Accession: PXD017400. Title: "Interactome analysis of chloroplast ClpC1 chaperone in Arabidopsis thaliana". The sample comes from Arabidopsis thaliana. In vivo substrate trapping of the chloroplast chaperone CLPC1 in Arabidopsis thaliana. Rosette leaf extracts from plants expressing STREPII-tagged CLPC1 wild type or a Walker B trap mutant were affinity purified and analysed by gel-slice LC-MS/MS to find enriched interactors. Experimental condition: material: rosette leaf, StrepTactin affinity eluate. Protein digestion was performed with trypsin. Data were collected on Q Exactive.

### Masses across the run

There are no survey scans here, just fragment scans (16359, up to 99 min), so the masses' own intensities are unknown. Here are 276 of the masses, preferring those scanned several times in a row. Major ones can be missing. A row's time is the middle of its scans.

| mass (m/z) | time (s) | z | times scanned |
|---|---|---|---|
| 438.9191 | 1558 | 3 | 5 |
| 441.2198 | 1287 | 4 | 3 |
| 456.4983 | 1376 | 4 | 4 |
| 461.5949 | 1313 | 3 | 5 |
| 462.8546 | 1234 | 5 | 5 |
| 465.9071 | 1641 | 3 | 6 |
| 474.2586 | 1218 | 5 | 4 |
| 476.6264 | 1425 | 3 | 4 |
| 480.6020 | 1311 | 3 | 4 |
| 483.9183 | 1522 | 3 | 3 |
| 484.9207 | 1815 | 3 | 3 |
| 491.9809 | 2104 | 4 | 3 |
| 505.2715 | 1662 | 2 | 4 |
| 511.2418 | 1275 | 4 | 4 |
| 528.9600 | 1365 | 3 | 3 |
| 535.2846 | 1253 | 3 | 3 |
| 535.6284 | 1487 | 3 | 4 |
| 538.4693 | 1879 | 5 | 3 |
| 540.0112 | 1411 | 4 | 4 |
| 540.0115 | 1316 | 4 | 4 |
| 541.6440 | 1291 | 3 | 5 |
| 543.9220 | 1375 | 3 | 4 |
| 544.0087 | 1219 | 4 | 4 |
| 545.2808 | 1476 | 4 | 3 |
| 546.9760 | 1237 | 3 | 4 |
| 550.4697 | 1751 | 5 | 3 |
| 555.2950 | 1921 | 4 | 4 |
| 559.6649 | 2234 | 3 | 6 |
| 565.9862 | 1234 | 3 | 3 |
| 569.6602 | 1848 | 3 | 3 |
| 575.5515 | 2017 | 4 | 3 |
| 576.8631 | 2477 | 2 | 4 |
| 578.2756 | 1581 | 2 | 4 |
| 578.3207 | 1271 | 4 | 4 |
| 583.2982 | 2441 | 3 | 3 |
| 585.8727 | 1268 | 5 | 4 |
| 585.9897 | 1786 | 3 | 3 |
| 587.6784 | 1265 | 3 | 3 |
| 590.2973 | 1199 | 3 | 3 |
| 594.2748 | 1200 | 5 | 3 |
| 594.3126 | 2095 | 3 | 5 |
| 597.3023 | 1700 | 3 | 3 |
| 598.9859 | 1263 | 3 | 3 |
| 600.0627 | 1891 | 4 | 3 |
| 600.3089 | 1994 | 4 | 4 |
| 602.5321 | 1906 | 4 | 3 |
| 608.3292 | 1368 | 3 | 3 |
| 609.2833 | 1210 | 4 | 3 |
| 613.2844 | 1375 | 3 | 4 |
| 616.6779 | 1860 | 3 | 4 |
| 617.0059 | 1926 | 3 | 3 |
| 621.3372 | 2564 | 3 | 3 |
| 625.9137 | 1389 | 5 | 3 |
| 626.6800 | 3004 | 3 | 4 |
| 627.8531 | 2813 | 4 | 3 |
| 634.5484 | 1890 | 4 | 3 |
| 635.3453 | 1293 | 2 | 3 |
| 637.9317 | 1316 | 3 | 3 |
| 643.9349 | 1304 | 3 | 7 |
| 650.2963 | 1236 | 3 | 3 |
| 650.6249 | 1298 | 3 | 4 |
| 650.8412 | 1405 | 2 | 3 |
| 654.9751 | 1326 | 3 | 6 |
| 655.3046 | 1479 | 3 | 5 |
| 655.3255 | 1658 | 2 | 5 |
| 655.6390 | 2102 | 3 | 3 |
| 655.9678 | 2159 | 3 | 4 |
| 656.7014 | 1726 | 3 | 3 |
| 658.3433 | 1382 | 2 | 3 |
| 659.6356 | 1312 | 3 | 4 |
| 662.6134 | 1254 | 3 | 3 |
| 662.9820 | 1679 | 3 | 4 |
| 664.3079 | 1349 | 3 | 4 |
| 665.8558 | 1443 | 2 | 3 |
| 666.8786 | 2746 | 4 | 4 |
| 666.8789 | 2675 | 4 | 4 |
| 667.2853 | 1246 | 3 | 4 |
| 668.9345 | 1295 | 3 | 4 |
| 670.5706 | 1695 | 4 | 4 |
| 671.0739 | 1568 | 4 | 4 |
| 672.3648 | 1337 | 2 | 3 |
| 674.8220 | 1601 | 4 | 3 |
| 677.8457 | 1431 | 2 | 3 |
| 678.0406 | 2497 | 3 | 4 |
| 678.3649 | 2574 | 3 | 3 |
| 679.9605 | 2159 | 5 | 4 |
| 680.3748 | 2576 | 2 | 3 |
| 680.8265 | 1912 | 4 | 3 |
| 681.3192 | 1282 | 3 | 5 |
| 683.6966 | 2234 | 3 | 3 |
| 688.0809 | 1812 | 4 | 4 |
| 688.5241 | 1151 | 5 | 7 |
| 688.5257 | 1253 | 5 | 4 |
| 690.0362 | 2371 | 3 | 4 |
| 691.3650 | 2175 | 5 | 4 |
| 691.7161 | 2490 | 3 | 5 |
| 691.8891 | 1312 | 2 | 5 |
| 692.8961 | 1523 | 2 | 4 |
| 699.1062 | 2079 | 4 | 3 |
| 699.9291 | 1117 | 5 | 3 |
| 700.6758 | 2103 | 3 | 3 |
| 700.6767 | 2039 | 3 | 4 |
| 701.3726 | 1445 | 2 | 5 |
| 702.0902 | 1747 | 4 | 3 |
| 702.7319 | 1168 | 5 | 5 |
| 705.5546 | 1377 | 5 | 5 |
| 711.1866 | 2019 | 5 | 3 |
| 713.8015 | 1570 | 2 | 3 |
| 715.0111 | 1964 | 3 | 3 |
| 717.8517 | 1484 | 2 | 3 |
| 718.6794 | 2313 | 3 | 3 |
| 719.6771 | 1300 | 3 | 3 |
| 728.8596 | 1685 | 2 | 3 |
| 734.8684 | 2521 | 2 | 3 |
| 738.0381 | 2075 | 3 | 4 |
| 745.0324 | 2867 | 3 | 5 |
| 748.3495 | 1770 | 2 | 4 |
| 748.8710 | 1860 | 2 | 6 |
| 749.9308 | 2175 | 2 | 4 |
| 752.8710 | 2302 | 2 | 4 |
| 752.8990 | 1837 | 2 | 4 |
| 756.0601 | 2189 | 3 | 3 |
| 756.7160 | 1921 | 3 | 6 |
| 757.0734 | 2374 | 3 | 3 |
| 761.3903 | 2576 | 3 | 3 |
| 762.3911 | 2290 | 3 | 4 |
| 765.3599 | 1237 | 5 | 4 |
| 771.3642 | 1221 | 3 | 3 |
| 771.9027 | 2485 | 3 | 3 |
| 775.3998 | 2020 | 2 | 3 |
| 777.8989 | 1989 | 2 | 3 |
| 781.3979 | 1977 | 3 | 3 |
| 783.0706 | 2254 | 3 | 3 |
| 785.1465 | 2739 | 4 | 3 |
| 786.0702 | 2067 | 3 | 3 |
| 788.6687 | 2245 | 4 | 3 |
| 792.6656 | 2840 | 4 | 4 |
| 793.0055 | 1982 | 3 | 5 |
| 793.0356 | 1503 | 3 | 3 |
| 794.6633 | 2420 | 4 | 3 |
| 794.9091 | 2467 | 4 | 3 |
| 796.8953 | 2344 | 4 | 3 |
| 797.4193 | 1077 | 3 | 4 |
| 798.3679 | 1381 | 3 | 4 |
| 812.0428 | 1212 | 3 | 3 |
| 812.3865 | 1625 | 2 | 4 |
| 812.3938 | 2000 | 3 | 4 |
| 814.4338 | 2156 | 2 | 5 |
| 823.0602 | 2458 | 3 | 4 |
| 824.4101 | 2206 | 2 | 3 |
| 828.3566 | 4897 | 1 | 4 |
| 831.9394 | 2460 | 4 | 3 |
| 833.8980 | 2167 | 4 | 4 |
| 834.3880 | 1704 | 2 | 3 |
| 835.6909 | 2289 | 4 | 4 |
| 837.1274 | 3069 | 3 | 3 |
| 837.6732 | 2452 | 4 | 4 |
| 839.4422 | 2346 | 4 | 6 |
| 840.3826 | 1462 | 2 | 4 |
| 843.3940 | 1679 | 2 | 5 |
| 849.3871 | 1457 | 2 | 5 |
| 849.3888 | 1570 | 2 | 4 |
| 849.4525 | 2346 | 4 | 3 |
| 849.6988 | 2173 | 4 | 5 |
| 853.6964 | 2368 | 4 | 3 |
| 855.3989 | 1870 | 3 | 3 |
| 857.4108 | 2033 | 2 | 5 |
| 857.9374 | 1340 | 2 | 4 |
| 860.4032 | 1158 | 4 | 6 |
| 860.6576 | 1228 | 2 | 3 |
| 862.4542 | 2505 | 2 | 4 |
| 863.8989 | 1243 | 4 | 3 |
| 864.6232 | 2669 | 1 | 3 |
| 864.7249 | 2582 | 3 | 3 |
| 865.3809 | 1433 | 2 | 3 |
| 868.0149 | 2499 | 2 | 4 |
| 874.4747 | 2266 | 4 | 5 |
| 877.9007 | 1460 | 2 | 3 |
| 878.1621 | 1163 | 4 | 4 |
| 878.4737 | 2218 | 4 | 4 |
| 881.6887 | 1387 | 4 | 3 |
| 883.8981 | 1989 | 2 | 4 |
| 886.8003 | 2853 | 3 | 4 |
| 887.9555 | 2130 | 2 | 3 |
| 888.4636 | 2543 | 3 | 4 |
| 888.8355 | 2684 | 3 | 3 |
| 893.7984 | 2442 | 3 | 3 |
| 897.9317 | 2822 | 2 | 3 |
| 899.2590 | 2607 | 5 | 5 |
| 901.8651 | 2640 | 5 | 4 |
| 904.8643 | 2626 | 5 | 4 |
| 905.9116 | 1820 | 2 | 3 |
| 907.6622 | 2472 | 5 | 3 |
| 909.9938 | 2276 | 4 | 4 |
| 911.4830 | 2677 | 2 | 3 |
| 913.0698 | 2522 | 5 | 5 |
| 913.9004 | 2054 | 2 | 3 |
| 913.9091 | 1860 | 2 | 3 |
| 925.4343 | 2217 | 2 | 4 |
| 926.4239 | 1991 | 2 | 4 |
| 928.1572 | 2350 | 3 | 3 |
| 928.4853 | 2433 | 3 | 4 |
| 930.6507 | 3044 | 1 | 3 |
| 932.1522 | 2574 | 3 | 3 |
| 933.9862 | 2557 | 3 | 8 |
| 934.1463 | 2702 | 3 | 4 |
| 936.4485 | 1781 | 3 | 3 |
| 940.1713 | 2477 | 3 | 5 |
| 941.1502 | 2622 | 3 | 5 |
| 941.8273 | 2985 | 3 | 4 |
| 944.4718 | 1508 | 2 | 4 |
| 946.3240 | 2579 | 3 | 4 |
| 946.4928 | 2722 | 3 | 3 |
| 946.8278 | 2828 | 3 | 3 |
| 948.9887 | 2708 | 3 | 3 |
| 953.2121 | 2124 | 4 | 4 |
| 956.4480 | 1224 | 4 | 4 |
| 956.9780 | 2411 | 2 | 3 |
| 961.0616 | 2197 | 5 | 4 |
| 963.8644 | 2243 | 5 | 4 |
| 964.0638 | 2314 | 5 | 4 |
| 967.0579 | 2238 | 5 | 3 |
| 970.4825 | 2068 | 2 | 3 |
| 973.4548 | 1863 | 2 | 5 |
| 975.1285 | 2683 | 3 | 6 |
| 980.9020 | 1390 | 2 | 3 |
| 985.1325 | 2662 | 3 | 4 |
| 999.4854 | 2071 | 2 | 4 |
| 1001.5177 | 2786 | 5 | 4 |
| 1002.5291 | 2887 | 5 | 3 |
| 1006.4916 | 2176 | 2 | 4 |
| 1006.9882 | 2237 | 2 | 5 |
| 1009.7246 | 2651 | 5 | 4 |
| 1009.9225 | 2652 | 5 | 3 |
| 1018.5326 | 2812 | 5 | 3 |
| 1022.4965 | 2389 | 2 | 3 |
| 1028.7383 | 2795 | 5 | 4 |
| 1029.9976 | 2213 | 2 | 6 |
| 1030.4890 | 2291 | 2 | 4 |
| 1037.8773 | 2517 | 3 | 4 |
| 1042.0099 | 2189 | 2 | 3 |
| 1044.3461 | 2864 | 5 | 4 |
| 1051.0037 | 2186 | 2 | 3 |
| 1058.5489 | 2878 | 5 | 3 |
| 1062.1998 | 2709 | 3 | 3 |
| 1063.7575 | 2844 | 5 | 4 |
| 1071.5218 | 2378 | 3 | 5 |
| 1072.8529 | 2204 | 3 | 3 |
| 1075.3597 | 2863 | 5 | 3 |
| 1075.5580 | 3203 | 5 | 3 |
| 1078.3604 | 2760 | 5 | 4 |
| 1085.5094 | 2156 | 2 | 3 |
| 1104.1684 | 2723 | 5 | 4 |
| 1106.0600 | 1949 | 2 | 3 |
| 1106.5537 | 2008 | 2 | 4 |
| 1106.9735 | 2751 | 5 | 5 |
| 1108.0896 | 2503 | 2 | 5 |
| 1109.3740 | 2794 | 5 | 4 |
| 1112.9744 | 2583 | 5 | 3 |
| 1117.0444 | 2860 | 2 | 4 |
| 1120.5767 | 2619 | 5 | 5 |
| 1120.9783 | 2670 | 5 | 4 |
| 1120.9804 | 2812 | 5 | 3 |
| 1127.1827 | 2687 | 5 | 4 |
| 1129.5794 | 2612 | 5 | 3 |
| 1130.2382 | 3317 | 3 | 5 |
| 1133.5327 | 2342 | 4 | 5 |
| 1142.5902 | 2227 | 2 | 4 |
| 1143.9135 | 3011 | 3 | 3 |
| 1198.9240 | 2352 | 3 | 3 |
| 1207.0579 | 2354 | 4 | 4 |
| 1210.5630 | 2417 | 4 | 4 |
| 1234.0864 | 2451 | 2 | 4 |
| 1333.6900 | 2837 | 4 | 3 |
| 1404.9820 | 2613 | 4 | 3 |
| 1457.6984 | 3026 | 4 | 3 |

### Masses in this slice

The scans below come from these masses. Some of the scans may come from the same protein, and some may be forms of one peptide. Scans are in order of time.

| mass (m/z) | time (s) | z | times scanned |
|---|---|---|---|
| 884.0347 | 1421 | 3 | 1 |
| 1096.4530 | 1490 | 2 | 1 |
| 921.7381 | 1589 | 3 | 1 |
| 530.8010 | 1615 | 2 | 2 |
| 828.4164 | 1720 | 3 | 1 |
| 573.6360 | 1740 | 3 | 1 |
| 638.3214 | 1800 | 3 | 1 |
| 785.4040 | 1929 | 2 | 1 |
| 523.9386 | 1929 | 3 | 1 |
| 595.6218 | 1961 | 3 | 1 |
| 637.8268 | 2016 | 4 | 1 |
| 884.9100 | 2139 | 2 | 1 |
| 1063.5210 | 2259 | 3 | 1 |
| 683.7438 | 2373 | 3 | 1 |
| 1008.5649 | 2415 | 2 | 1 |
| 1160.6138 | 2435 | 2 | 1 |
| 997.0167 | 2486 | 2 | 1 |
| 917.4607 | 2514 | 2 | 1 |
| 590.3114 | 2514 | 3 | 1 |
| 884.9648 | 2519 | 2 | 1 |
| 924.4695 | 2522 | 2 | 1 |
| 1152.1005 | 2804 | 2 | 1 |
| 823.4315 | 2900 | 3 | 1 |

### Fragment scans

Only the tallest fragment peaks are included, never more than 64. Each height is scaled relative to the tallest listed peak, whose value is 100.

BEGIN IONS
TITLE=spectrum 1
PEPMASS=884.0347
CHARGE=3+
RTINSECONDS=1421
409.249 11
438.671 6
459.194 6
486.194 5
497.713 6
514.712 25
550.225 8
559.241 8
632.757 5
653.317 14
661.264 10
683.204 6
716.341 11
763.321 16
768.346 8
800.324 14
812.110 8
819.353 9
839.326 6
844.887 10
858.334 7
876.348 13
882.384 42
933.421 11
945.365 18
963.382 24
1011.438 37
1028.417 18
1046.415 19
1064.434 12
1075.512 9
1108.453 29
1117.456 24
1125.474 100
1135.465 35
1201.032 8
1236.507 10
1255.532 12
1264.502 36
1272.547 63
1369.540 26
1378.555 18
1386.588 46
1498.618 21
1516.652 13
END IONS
Suggested sequence: FSSHSDGTGSTAENFNENDEDYVK
Confidence in the match: 99%
Protein: chlorophyllase (AT9943_LOCUS1703, A0A7G2DRS7)
Ion assignments:
y3	409.249
y5	653.317
y6	768.346
y7	882.384
y8	1011.438
y9	1125.474
y10	1272.547
y11	1386.588
b4	459.194
b6	661.264
b9	876.348
b9^2	438.671
b10	963.382
b11	1064.434
b12	1135.465
b13	1264.502
b13^2	632.757
b14	1378.555
b15^2	763.321
y8-NH3^2	497.713
y9-NH3	1108.453
y10-NH3	1255.532
y11-NH3	1369.540
y12-NH3	1498.618
b9-H2O	858.334
b10-H2O	945.365
b11-H2O	1046.415
b12-H2O	1117.456
b12-H2O^2	559.241

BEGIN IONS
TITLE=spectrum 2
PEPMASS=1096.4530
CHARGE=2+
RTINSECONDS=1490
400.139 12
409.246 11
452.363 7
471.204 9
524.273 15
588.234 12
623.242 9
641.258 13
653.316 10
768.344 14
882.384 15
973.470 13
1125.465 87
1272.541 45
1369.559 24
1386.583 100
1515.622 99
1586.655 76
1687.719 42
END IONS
Against scan 1, this peptide measures about 458.19 Da lighter. Recurring here: scan 1's y3, y5, y6, y7, y9, y10 and y11.
Suggested sequence: SDGTGSTAENFNENDEDYVK
Confidence in the match: 99%
Protein: chlorophyllase (AT9943_LOCUS1703, A0A7G2DRS7)
Ion assignments:
y3	409.246
y4	524.273
y5	653.316
y6	768.344
y7	882.384
y9	1125.465
y10	1272.541
y11	1386.583
y12	1515.622
y13	1586.655
y14	1687.719
y11-NH3	1369.559

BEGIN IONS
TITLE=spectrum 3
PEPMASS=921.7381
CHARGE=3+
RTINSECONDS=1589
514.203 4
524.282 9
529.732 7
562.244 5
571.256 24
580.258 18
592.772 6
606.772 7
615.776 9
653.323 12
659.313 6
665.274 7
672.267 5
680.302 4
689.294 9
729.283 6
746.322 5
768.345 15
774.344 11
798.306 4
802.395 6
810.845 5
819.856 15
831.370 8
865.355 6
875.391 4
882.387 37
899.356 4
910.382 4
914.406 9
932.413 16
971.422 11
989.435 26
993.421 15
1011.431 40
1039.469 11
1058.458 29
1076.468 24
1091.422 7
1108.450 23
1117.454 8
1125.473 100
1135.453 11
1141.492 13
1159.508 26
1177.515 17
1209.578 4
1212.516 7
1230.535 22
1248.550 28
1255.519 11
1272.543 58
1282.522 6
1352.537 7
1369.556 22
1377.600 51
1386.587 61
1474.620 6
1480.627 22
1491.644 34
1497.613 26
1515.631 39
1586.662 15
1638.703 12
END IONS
Against scan 1, this peptide measures about 113.11 Da heavier. The peaks in common include that scan's y5, y6, y7, y8, y9, y10 and y11. Shifted by that mass: that scan's b10 to 1076.468 (b11 here), b12 to 1248.550 (b13 here), b13 to 1377.600 (b14 here), b14 to 1491.644 (b15 here).
Suggested sequence: LFSSHSDGTGSTAENFNENDEDYVK
Confidence in the match: 90%
Protein: chlorophyllase (AT9943_LOCUS1703, A0A7G2DRS7)
Ion assignments:
y5	653.323
y6	768.345
y7	882.387
y8	1011.431
y9	1125.473
y10	1272.543
y11	1386.587
y12	1515.631
y13	1586.662
b6	659.313
b7	774.344
b8	831.370
b9	932.413
b10	989.435
b11	1076.468
b12	1177.515
b13	1248.550
b14	1377.600
b14^2	689.294
b15	1491.644
b15^2	746.322
b16	1638.703
b16^2	819.856
y7-NH3	865.355
y8-H2O	993.421
y9-NH3	1108.450
y10-NH3	1255.519
y11-NH3	1369.556
y12-H2O	1497.613
b9-H2O	914.406
b10-H2O	971.422
b11-H2O	1058.458
b11-H2O^2	529.732
b12-H2O	1159.508
b12-H2O^2	580.258
b13-H2O	1230.535
b13-H2O^2	615.776
b14-H2O^2	680.302
b15-NH3	1474.620
b16-H2O^2	810.845

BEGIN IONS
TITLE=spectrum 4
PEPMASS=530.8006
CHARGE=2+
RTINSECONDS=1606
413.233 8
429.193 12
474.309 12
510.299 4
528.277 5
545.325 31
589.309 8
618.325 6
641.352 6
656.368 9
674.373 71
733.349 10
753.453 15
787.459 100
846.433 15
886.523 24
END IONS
Suggested sequence: SSVLEAVEVK
Confidence in the match: 90%
Protein: chlorophyllase (AT9943_LOCUS1703, A0A7G2DRS7)
Ion assignments:
y5	545.325
y6	674.373
y7	787.459
y8	886.523
y6-H2O	656.368

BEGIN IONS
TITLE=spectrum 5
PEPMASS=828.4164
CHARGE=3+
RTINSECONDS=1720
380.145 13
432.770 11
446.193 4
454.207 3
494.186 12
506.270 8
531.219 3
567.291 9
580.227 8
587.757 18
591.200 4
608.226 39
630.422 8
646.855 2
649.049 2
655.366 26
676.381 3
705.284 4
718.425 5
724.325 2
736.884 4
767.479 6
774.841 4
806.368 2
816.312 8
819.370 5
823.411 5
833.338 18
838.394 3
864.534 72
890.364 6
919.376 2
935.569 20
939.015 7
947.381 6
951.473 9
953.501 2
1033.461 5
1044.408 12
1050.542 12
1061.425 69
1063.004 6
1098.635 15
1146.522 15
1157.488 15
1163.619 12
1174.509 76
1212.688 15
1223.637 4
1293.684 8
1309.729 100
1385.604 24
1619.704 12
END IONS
Suggested sequence: C(pyrocam)VHNNPQGGNLPNYAPHSAIVLK
Confidence in the match: 70%
Next best: something unlisted - 30%
Protein: chlorophyllase (AT9943_LOCUS1703, A0A7G2DRS7), if the peptide is right
Ion assignments:
y6	630.422
y7	767.479
y8	864.534
y8^2	432.770
y9	935.569
y10	1098.635
y11	1212.688
y12	1309.729
y12^2	655.366
b3	380.145
b4	494.186
b5	608.226
b6	705.284
b7	833.338
b8	890.364
b9	947.381
b10	1061.425
b10^2	531.219
b11	1174.509
b11^2	587.757
b13	1385.604
b14^2	774.841
b15	1619.704
y12-NH3^2	646.855
b5-NH3	591.200
b7-NH3	816.312
b10-NH3	1044.408
b11-NH3	1157.488
a11	1146.522
internal-NNPQ	454.207
internal-PHSAI	506.270
internal-PQGGNL	567.291

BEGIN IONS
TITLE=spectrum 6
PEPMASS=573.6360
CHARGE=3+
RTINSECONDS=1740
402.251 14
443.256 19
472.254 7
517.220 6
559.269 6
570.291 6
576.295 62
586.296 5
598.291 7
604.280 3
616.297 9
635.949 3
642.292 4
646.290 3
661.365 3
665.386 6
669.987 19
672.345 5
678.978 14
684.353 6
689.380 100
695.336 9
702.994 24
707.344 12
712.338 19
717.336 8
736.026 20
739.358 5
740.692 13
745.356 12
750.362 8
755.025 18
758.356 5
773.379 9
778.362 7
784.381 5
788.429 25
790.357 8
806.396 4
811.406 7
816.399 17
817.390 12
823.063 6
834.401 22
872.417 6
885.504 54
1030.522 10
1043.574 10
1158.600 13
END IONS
Suggested sequence: NSRHTTHPVTEQRR
Confidence in the match: 30%
Next best: something unlisted - 70%
Protein: T26F17.16 (Q9SFE2), if the peptide is right
Ion assignments:
y5	689.380
y6	788.429
y7	885.504
y7^2	443.256
b7	834.401
b9	1030.522
y5-NH3	672.345
b7-H2O	816.399
b7-NH3	817.390

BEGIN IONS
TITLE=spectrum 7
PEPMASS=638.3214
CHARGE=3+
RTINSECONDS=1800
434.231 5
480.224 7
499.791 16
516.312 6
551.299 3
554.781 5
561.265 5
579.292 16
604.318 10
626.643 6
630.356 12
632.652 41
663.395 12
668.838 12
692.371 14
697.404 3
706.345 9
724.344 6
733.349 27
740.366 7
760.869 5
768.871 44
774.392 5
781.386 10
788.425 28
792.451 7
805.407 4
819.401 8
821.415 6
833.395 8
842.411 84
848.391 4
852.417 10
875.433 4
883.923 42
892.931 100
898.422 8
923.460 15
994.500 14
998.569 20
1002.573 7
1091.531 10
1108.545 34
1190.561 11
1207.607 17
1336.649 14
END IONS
Suggested sequence: KTFAEEVNAAFRDSAEK
Confidence in the match: 99%
Protein: Glyceraldehyde-3-phosphate dehydrogenase GAPA1, chloroplastic (GAPA1, P25856)
Ion assignments:
y4	434.231
y7	852.417
y8	923.460
y9	994.500
y10	1108.545
y10^2	554.781
y11	1207.607
y11^2	604.318
y12	1336.649
y12^2	668.838
y13^2	733.349
y14^2	768.871
y15^2	842.411
y16^2	892.931
b6	706.345
b7	805.407
b13^2	740.366
b15^2	819.401
b16^2	883.923
y10-NH3	1091.531
y13-H2O^2	724.344
y15-H2O^2	833.395
precursor-NH3^3	632.652

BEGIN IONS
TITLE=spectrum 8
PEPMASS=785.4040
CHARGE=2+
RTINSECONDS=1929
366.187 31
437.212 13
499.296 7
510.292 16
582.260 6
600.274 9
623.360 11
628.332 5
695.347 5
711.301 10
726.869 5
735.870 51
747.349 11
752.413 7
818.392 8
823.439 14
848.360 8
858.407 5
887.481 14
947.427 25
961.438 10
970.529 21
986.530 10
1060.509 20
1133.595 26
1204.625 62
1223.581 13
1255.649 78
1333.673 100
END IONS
Suggested sequence: VHEAYFAELYLSK
Confidence in the match: 99%
Protein: chlorophyllase (AT9943_LOCUS1703, A0A7G2DRS7)
Ion assignments:
y4	510.292
y6	752.413
y8	970.529
y9	1133.595
y10	1204.625
y11	1333.673
y12^2	735.870
b4	437.212
b5	600.274
b6	747.349
b7	818.392
b8	947.427
b9	1060.509
b10	1223.581
y12-H2O^2	726.869
b5-H2O	582.260

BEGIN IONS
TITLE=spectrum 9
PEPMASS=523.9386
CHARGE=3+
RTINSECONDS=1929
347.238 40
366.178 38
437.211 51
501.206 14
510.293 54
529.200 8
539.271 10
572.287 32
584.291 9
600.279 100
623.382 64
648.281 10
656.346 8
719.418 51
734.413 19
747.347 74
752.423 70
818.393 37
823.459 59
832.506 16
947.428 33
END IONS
Same neutral mass as scan 8, in a different charge state and at about the same time. Recurring here: that scan's b4, b5, b6, b8, y4 and y6.
Suggested sequence: VHEAYFAELYLSK
Confidence in the match: 99%
Protein: chlorophyllase (AT9943_LOCUS1703, A0A7G2DRS7)
Ion assignments:
y4	510.293
y5	623.382
y6	752.423
y7	823.459
b3	366.178
b4	437.211
b5	600.279
b6	747.347
b8	947.428
y6-H2O	734.413
a5	572.287

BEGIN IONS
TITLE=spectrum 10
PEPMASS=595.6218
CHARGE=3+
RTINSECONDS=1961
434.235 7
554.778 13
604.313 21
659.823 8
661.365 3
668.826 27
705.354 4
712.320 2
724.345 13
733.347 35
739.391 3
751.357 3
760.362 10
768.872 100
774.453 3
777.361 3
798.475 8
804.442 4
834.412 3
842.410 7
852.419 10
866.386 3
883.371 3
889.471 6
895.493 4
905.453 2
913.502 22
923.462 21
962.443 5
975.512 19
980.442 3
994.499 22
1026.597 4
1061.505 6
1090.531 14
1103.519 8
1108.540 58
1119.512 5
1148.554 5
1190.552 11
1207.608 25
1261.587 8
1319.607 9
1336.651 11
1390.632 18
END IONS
Against scan 7, the neutral mass is about 128.10 Da lighter. Recurring here: scan 7's y10^2, y11, y11^2, y12, y12^2, y13^2, y14^2 and y15^2.
Suggested sequence: TFAEEVNAAFRDSAEK
Confidence in the match: 99%
Protein: Glyceraldehyde-3-phosphate dehydrogenase GAPA1, chloroplastic (GAPA1, P25856)
Ion assignments:
y6	705.354
y7	852.419
y8	923.462
y9	994.499
y10	1108.540
y10^2	554.778
y11	1207.608
y11^2	604.313
y12	1336.651
y12^2	668.826
y13^2	733.347
y14^2	768.872
y15^2	842.410
y7-H2O	834.412
y8-H2O	905.453
y10-H2O	1090.531
y12-NH3	1319.607
y12-H2O^2	659.823
y13-H2O^2	724.345
y14-NH3^2	760.362

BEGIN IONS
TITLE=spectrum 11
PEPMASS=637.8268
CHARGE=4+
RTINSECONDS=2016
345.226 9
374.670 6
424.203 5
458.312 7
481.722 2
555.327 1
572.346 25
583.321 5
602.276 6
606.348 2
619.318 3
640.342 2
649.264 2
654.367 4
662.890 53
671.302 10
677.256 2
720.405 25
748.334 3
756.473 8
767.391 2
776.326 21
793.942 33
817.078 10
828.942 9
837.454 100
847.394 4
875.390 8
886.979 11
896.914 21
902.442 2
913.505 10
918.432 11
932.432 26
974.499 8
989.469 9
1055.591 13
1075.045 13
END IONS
Suggested sequence: VGDKSDC(pam)VSFDLRPSDAINIAVR
Confidence in the match: 90%
Protein: chlorophyllase (AT9943_LOCUS1703, A0A7G2DRS7)
Ion assignments:
y3	345.226
y4	458.312
y5	572.346
y7	756.473
y10	1055.591
y11^2	606.348
y12^2	662.890
y13^2	720.405
y14^2	793.942
y15^2	837.454
y16^2	886.979
y19^2	1075.045
y22^3	817.078
b6	602.276
b7	776.326
b8	875.390
b9^2	481.722
b16^2	896.914
b17^2	932.432
y5-NH3	555.327
y12-NH3^2	654.367
y15-NH3^2	828.942
a7	748.334
a8	847.394

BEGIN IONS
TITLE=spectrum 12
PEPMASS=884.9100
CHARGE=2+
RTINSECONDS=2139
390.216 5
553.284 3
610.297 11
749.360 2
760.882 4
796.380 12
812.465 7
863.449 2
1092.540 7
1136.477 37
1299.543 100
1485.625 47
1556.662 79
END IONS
Suggested sequence: VIAWYD(-h2o)NEWGYSQR
Confidence in the match: 65%
Next best: VIAWYDNE(-h2o)WGYSQR - 25%
Protein: Glyceraldehyde-3-phosphate dehydrogenase GAPA1, chloroplastic (GAPA1, P25856) (or a close relative)
Ion assignments (best match):
y3	390.216
y4	553.284
y5	610.297
y6	796.380
y9	1136.477
y10	1299.543
y11	1485.625
y12	1556.662

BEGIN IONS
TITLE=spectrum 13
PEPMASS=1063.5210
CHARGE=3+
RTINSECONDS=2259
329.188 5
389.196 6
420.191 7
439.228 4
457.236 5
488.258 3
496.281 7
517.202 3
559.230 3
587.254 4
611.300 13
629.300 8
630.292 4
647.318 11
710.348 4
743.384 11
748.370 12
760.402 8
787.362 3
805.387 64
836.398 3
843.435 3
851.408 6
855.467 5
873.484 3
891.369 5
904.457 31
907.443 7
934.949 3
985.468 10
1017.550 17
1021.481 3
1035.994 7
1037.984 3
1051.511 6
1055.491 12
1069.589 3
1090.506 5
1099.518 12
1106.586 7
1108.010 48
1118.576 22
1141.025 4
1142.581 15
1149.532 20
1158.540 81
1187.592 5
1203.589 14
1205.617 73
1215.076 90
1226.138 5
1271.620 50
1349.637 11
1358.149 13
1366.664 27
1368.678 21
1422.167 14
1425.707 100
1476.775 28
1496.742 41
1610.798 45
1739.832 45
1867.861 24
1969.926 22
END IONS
Suggested sequence: unknown

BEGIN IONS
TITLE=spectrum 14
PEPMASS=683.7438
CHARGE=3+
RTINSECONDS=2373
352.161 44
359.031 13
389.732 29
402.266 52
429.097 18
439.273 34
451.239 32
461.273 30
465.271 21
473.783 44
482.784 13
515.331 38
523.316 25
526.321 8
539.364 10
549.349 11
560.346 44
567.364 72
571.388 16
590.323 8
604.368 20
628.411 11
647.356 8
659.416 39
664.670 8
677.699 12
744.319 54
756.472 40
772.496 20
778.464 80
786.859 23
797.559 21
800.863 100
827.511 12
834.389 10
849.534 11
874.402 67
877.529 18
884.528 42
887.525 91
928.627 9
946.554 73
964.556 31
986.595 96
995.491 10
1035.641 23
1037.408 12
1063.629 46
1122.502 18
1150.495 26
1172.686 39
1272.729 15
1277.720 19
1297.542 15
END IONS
Suggested sequence: LRVPTPNVSVVDLVVQVSK
Confidence in the match: 99%
Protein: Glyceraldehyde-3-phosphate dehydrogenase GAPA1, chloroplastic (GAPA1, P25856) (or a close relative)
Ion assignments:
y4	461.273
y5	560.346
y6	659.416
y7	772.496
y8	887.525
y9	986.595
y11	1172.686
b5	567.364
b7	778.464
b7^2	389.732
b8	877.529
b8^2	439.273
b9	964.556
b9^2	482.784
b10	1063.629
b12	1277.720
b5-H2O	549.349
b9-H2O	946.554
b9-H2O^2	473.783
b10-H2O^2	523.316
a8	849.534
a10	1035.641

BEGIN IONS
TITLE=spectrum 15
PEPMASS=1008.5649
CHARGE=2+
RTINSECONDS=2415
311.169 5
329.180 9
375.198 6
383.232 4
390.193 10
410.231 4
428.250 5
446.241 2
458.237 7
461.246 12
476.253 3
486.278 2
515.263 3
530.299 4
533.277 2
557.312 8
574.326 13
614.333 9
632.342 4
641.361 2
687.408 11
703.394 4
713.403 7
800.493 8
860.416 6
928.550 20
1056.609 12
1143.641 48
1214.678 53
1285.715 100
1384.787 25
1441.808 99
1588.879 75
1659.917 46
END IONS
Suggested sequence: VGTVAFGVAASQGALLLAGGEK
Confidence in the match: 99%
Protein: ATP-dependent Clp protease proteolytic subunit 6, chloroplastic (CLPP6, Q9SAA2)
Ion assignments:
y6	574.326
y7	687.408
y8	800.493
y10	928.550
y11	1056.609
y12	1143.641
y13	1214.678
y14	1285.715
y15	1384.787
y16	1441.808
y17	1588.879
y18	1659.917
b5	428.250
b7	632.342
b6-H2O	557.312
b7-H2O	614.333
b8-H2O	713.403

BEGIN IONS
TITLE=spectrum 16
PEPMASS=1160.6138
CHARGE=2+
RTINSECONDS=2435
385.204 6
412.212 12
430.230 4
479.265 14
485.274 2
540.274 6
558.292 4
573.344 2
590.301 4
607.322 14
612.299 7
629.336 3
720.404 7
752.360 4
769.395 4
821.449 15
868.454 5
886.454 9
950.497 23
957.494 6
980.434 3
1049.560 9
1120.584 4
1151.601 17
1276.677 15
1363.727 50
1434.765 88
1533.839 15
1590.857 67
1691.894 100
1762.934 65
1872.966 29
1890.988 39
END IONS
Suggested sequence: QTTVQATGVASNLVETIQGAGFK
Confidence in the match: 99%
Protein: hypothetical protein (AXX17_At5g14380, A0A384L8F9)
Ion assignments:
y5	479.265
y6	607.322
y7	720.404
y8	821.449
y9	950.497
y10	1049.560
y12	1276.677
y13	1363.727
y14	1434.765
y15	1533.839
y16	1590.857
y17	1691.894
y18	1762.934
y19	1890.988
b4	430.230
b5	558.292
b6	629.336
b9	886.454
b10	957.494
y6-NH3	590.301
y19-H2O	1872.966
b4-H2O	412.212
b5-H2O	540.274
b6-NH3	612.299
b8-H2O	769.395
b9-H2O	868.454
precursor-H2O^2	1151.601

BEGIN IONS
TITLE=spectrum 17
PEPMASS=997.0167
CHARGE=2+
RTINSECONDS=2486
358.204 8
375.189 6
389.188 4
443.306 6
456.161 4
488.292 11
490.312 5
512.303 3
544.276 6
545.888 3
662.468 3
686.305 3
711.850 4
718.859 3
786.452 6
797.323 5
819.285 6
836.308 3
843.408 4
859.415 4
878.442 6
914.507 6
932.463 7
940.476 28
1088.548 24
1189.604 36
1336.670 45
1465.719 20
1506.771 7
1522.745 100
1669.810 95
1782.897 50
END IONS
Suggested sequence: IPLFGEFTC(pam)QNAILAER
Confidence in the match: 90%
Protein: hypothetical protein (At1g52510, A0A178W824)
Ion assignments:
y4	488.292
y7	786.452
y8	914.507
y9	1088.548
y10	1189.604
y11	1336.670
y12	1465.719
y13	1522.745
y14	1669.810
y15	1782.897
y16^2	940.476
internal-PLFGE	544.276

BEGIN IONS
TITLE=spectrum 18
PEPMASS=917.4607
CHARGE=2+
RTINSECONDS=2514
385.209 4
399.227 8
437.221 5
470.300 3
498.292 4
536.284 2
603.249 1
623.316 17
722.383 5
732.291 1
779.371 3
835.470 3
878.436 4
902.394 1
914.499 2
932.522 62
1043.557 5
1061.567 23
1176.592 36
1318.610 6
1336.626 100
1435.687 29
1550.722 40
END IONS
Suggested sequence: GILDVC(cam)DEPLVSVDFR
Confidence in the match: 99%
Protein: Glyceraldehyde-3-phosphate dehydrogenase GAPA1, chloroplastic (GAPA1, P25856) (or a close relative)
Ion assignments:
y3	437.221
y4	536.284
y5	623.316
y6	722.383
y7	835.470
y8	932.522
y9	1061.567
y10	1176.592
y11	1336.626
y12	1435.687
y13	1550.722
b4	399.227
b5	498.292
b8	902.394
y9-H2O	1043.557
y11-H2O	1318.610
a5	470.300

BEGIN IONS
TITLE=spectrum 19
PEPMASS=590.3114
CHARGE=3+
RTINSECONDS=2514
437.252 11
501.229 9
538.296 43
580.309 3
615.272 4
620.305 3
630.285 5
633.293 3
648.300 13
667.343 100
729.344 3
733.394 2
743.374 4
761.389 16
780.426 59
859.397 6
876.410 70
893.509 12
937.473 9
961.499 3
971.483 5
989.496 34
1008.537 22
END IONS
Suggested sequence: DKQEFIDIIETVYR
Confidence in the match: 99%
Protein: Thioredoxin-like protein YLS8 (YLS8, Q9FE62)
Ion assignments:
y3	437.252
y4	538.296
y5	667.343
y6	780.426
y7	893.509
y8	1008.537
b4	501.229
b5	648.300
b6	761.389
b7	876.410
b8	989.496
b5-H2O	630.285
b6-H2O	743.374
b8-H2O	971.483
a5	620.305
a6	733.394
a8	961.499

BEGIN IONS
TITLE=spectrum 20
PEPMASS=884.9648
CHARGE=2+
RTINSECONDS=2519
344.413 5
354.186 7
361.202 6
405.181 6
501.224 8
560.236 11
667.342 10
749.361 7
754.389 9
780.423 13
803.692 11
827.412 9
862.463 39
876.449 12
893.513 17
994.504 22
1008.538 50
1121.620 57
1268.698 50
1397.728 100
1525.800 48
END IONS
The same neutral mass as scan 19, in a different charge state and at about the same time. Recurring here: that scan's b4, y5, y6, y7 and y8.
Suggested sequence: DKQEFIDIIETVYR
Confidence in the match: 99%
Protein: Thioredoxin-like protein YLS8 (YLS8, Q9FE62)
Ion assignments:
y5	667.342
y6	780.423
y7	893.513
y8	1008.538
y9	1121.620
y10	1268.698
y11	1397.728
y12	1525.800
b4	501.224
y12-H2O^2	754.389
precursor-NH3^2	876.449

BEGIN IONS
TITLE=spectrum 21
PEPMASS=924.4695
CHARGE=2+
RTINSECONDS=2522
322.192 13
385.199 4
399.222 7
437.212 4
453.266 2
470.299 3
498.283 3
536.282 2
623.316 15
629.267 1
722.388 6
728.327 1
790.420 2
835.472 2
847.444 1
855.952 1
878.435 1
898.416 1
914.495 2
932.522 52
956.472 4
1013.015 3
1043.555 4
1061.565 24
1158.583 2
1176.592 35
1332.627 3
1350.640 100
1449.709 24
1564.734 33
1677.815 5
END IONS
Compared with scan 18, the neutral mass is about 14.02 Da heavier. The peaks in common include that scan's y3, y4, y5, y6, y7, y8, y9 and y10. Shifted by that mass: that scan's y11 to 1350.640, y12 to 1449.709, y13 to 1564.734.
Suggested sequence: GILDVC(pam)DEPLVSVDFR
Confidence in the match: 90%
Protein: Glyceraldehyde-3-phosphate dehydrogenase GAPA1, chloroplastic (GAPA1, P25856) (or a close relative)
Ion assignments:
y2	322.192
y3	437.212
y4	536.282
y5	623.316
y6	722.388
y7	835.472
y8	932.522
y9	1061.565
y10	1176.592
y11	1350.640
y12	1449.709
y13	1564.734
y14	1677.815
b4	399.222
y9-H2O	1043.555
y10-H2O	1158.583
y11-H2O	1332.627

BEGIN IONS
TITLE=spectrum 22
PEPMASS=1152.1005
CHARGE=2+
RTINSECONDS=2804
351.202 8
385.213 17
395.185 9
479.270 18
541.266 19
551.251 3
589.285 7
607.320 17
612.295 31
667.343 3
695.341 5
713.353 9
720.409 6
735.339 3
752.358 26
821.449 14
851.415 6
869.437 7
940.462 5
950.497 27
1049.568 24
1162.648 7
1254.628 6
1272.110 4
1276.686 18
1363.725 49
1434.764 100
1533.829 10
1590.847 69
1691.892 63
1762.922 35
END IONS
Relative to scan 16, the neutral mass is about 17.03 Da lighter. Shared peaks include scan 16's y10, y12, y13, y14, y15, y16, y17 and y18. Shifted by that mass: scan 16's b5 to 541.266, b6 to 612.295, b9 to 869.437, b10 to 940.462.
Suggested sequence: (pyro)-QTTVQATGVASNLVETIQGAGFK
Confidence in the match: 99%
Protein: hypothetical protein (AXX17_At5g14380, A0A384L8F9)
Ion assignments:
y3	351.202
y5	479.270
y6	607.320
y7	720.409
y8	821.449
y9	950.497
y10	1049.568
y11	1162.648
y12	1276.686
y13	1363.725
y14	1434.764
y15	1533.829
y16	1590.847
y17	1691.892
y18	1762.922
b5	541.266
b6	612.295
b7	713.353
b9	869.437
b10	940.462
b13	1254.628
b4-H2O	395.185
b7-H2O	695.341
b8-H2O	752.358
b9-H2O	851.415

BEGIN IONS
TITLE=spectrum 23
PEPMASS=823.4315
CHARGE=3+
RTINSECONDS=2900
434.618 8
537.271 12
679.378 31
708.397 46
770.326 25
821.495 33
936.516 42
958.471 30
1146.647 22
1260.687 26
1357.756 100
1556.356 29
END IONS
Suggested sequence: GNPPVMPSVMTPGGPLDLSSVLFR
Confidence in the match: 90%
Protein: ATP-dependent Clp protease proteolytic subunit 6, chloroplastic (CLPP6, Q9SAA2)
Ion assignments:
y6	708.397
y7	821.495
y8	936.516
y10	1146.647
y12	1260.687
y13	1357.756
y13^2	679.378
internal-PGGPLD	537.271

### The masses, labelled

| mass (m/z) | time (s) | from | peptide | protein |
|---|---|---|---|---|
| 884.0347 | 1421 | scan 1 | FSSHSDGTGSTAENFNENDEDYVK | chlorophyllase (A0A7G2DRS7) |
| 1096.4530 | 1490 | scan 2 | SDGTGSTAENFNENDEDYVK | chlorophyllase (A0A7G2DRS7) |
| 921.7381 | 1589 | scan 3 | LFSSHSDGTGSTAENFNENDEDYVK | chlorophyllase (A0A7G2DRS7) |
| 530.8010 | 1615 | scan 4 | SSVLEAVEVK | chlorophyllase (A0A7G2DRS7) |
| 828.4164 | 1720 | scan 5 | C(pyrocam)VHNNPQGGNLPNYAPHSAIVLK (uncertain) | chlorophyllase (A0A7G2DRS7), if the peptide is right |
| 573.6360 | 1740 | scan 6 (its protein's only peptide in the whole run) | NSRHTTHPVTEQRR (only a guess) | T26F17.16 (Q9SFE2), if the peptide is right (rests on one peptide) |
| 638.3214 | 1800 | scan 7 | KTFAEEVNAAFRDSAEK | GAPA1 |
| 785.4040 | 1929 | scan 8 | VHEAYFAELYLSK | chlorophyllase (A0A7G2DRS7) |
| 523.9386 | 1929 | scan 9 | VHEAYFAELYLSK | chlorophyllase (A0A7G2DRS7) |
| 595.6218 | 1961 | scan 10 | TFAEEVNAAFRDSAEK | GAPA1 |
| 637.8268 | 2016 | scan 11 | VGDKSDC(pam)VSFDLRPSDAINIAVR | chlorophyllase (A0A7G2DRS7) |
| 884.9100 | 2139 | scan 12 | VIAWYD(-h2o)NEWGYSQR (site uncertain) | GAPA1 (or a close relative) |
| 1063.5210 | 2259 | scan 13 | no label | - |
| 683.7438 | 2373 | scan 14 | LRVPTPNVSVVDLVVQVSK | GAPA1 (or a close relative) |
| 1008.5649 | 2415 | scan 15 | VGTVAFGVAASQGALLLAGGEK | CLPP6 |
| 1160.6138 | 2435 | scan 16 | QTTVQATGVASNLVETIQGAGFK | hypothetical protein (A0A384L8F9) |
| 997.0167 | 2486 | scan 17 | IPLFGEFTC(pam)QNAILAER | hypothetical protein (A0A178W824) |
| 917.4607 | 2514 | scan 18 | GILDVC(cam)DEPLVSVDFR | GAPA1 (or a close relative) |
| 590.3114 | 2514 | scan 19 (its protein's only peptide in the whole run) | DKQEFIDIIETVYR | YLS8 (rests on one peptide) |
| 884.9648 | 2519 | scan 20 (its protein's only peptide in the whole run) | DKQEFIDIIETVYR | YLS8 (rests on one peptide) |
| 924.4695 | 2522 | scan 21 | GILDVC(pam)DEPLVSVDFR | GAPA1 (or a close relative) |
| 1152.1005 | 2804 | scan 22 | (pyro)-QTTVQATGVASNLVETIQGAGFK | hypothetical protein (A0A384L8F9) |
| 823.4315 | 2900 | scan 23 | GNPPVMPSVMTPGGPLDLSSVLFR | CLPP6 |

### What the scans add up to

- Scans 1, 2, 3, 4, 8, 9 and 11: 6 peptides of chlorophyllase (AT9943_LOCUS1703, A0A7G2DRS7). These scans cover residues 406-440 and 539-574 of its 666 residues. Scan 5 may belong here too.
- Scans 7, 10, 12, 14, 18 and 21: 5 peptides of Glyceraldehyde-3-phosphate dehydrogenase GAPA1, chloroplastic (GAPA1, P25856). These scans cover residues 293-328, 332-347 and 370-383 of its 396 residues. 3 of the peptides could also come from a close relative.
- Scans 15 and 23: 2 peptides of ATP-dependent Clp protease proteolytic subunit 6, chloroplastic (CLPP6, Q9SAA2). These scans cover residues 80-103 and 165-186 of its 271 residues.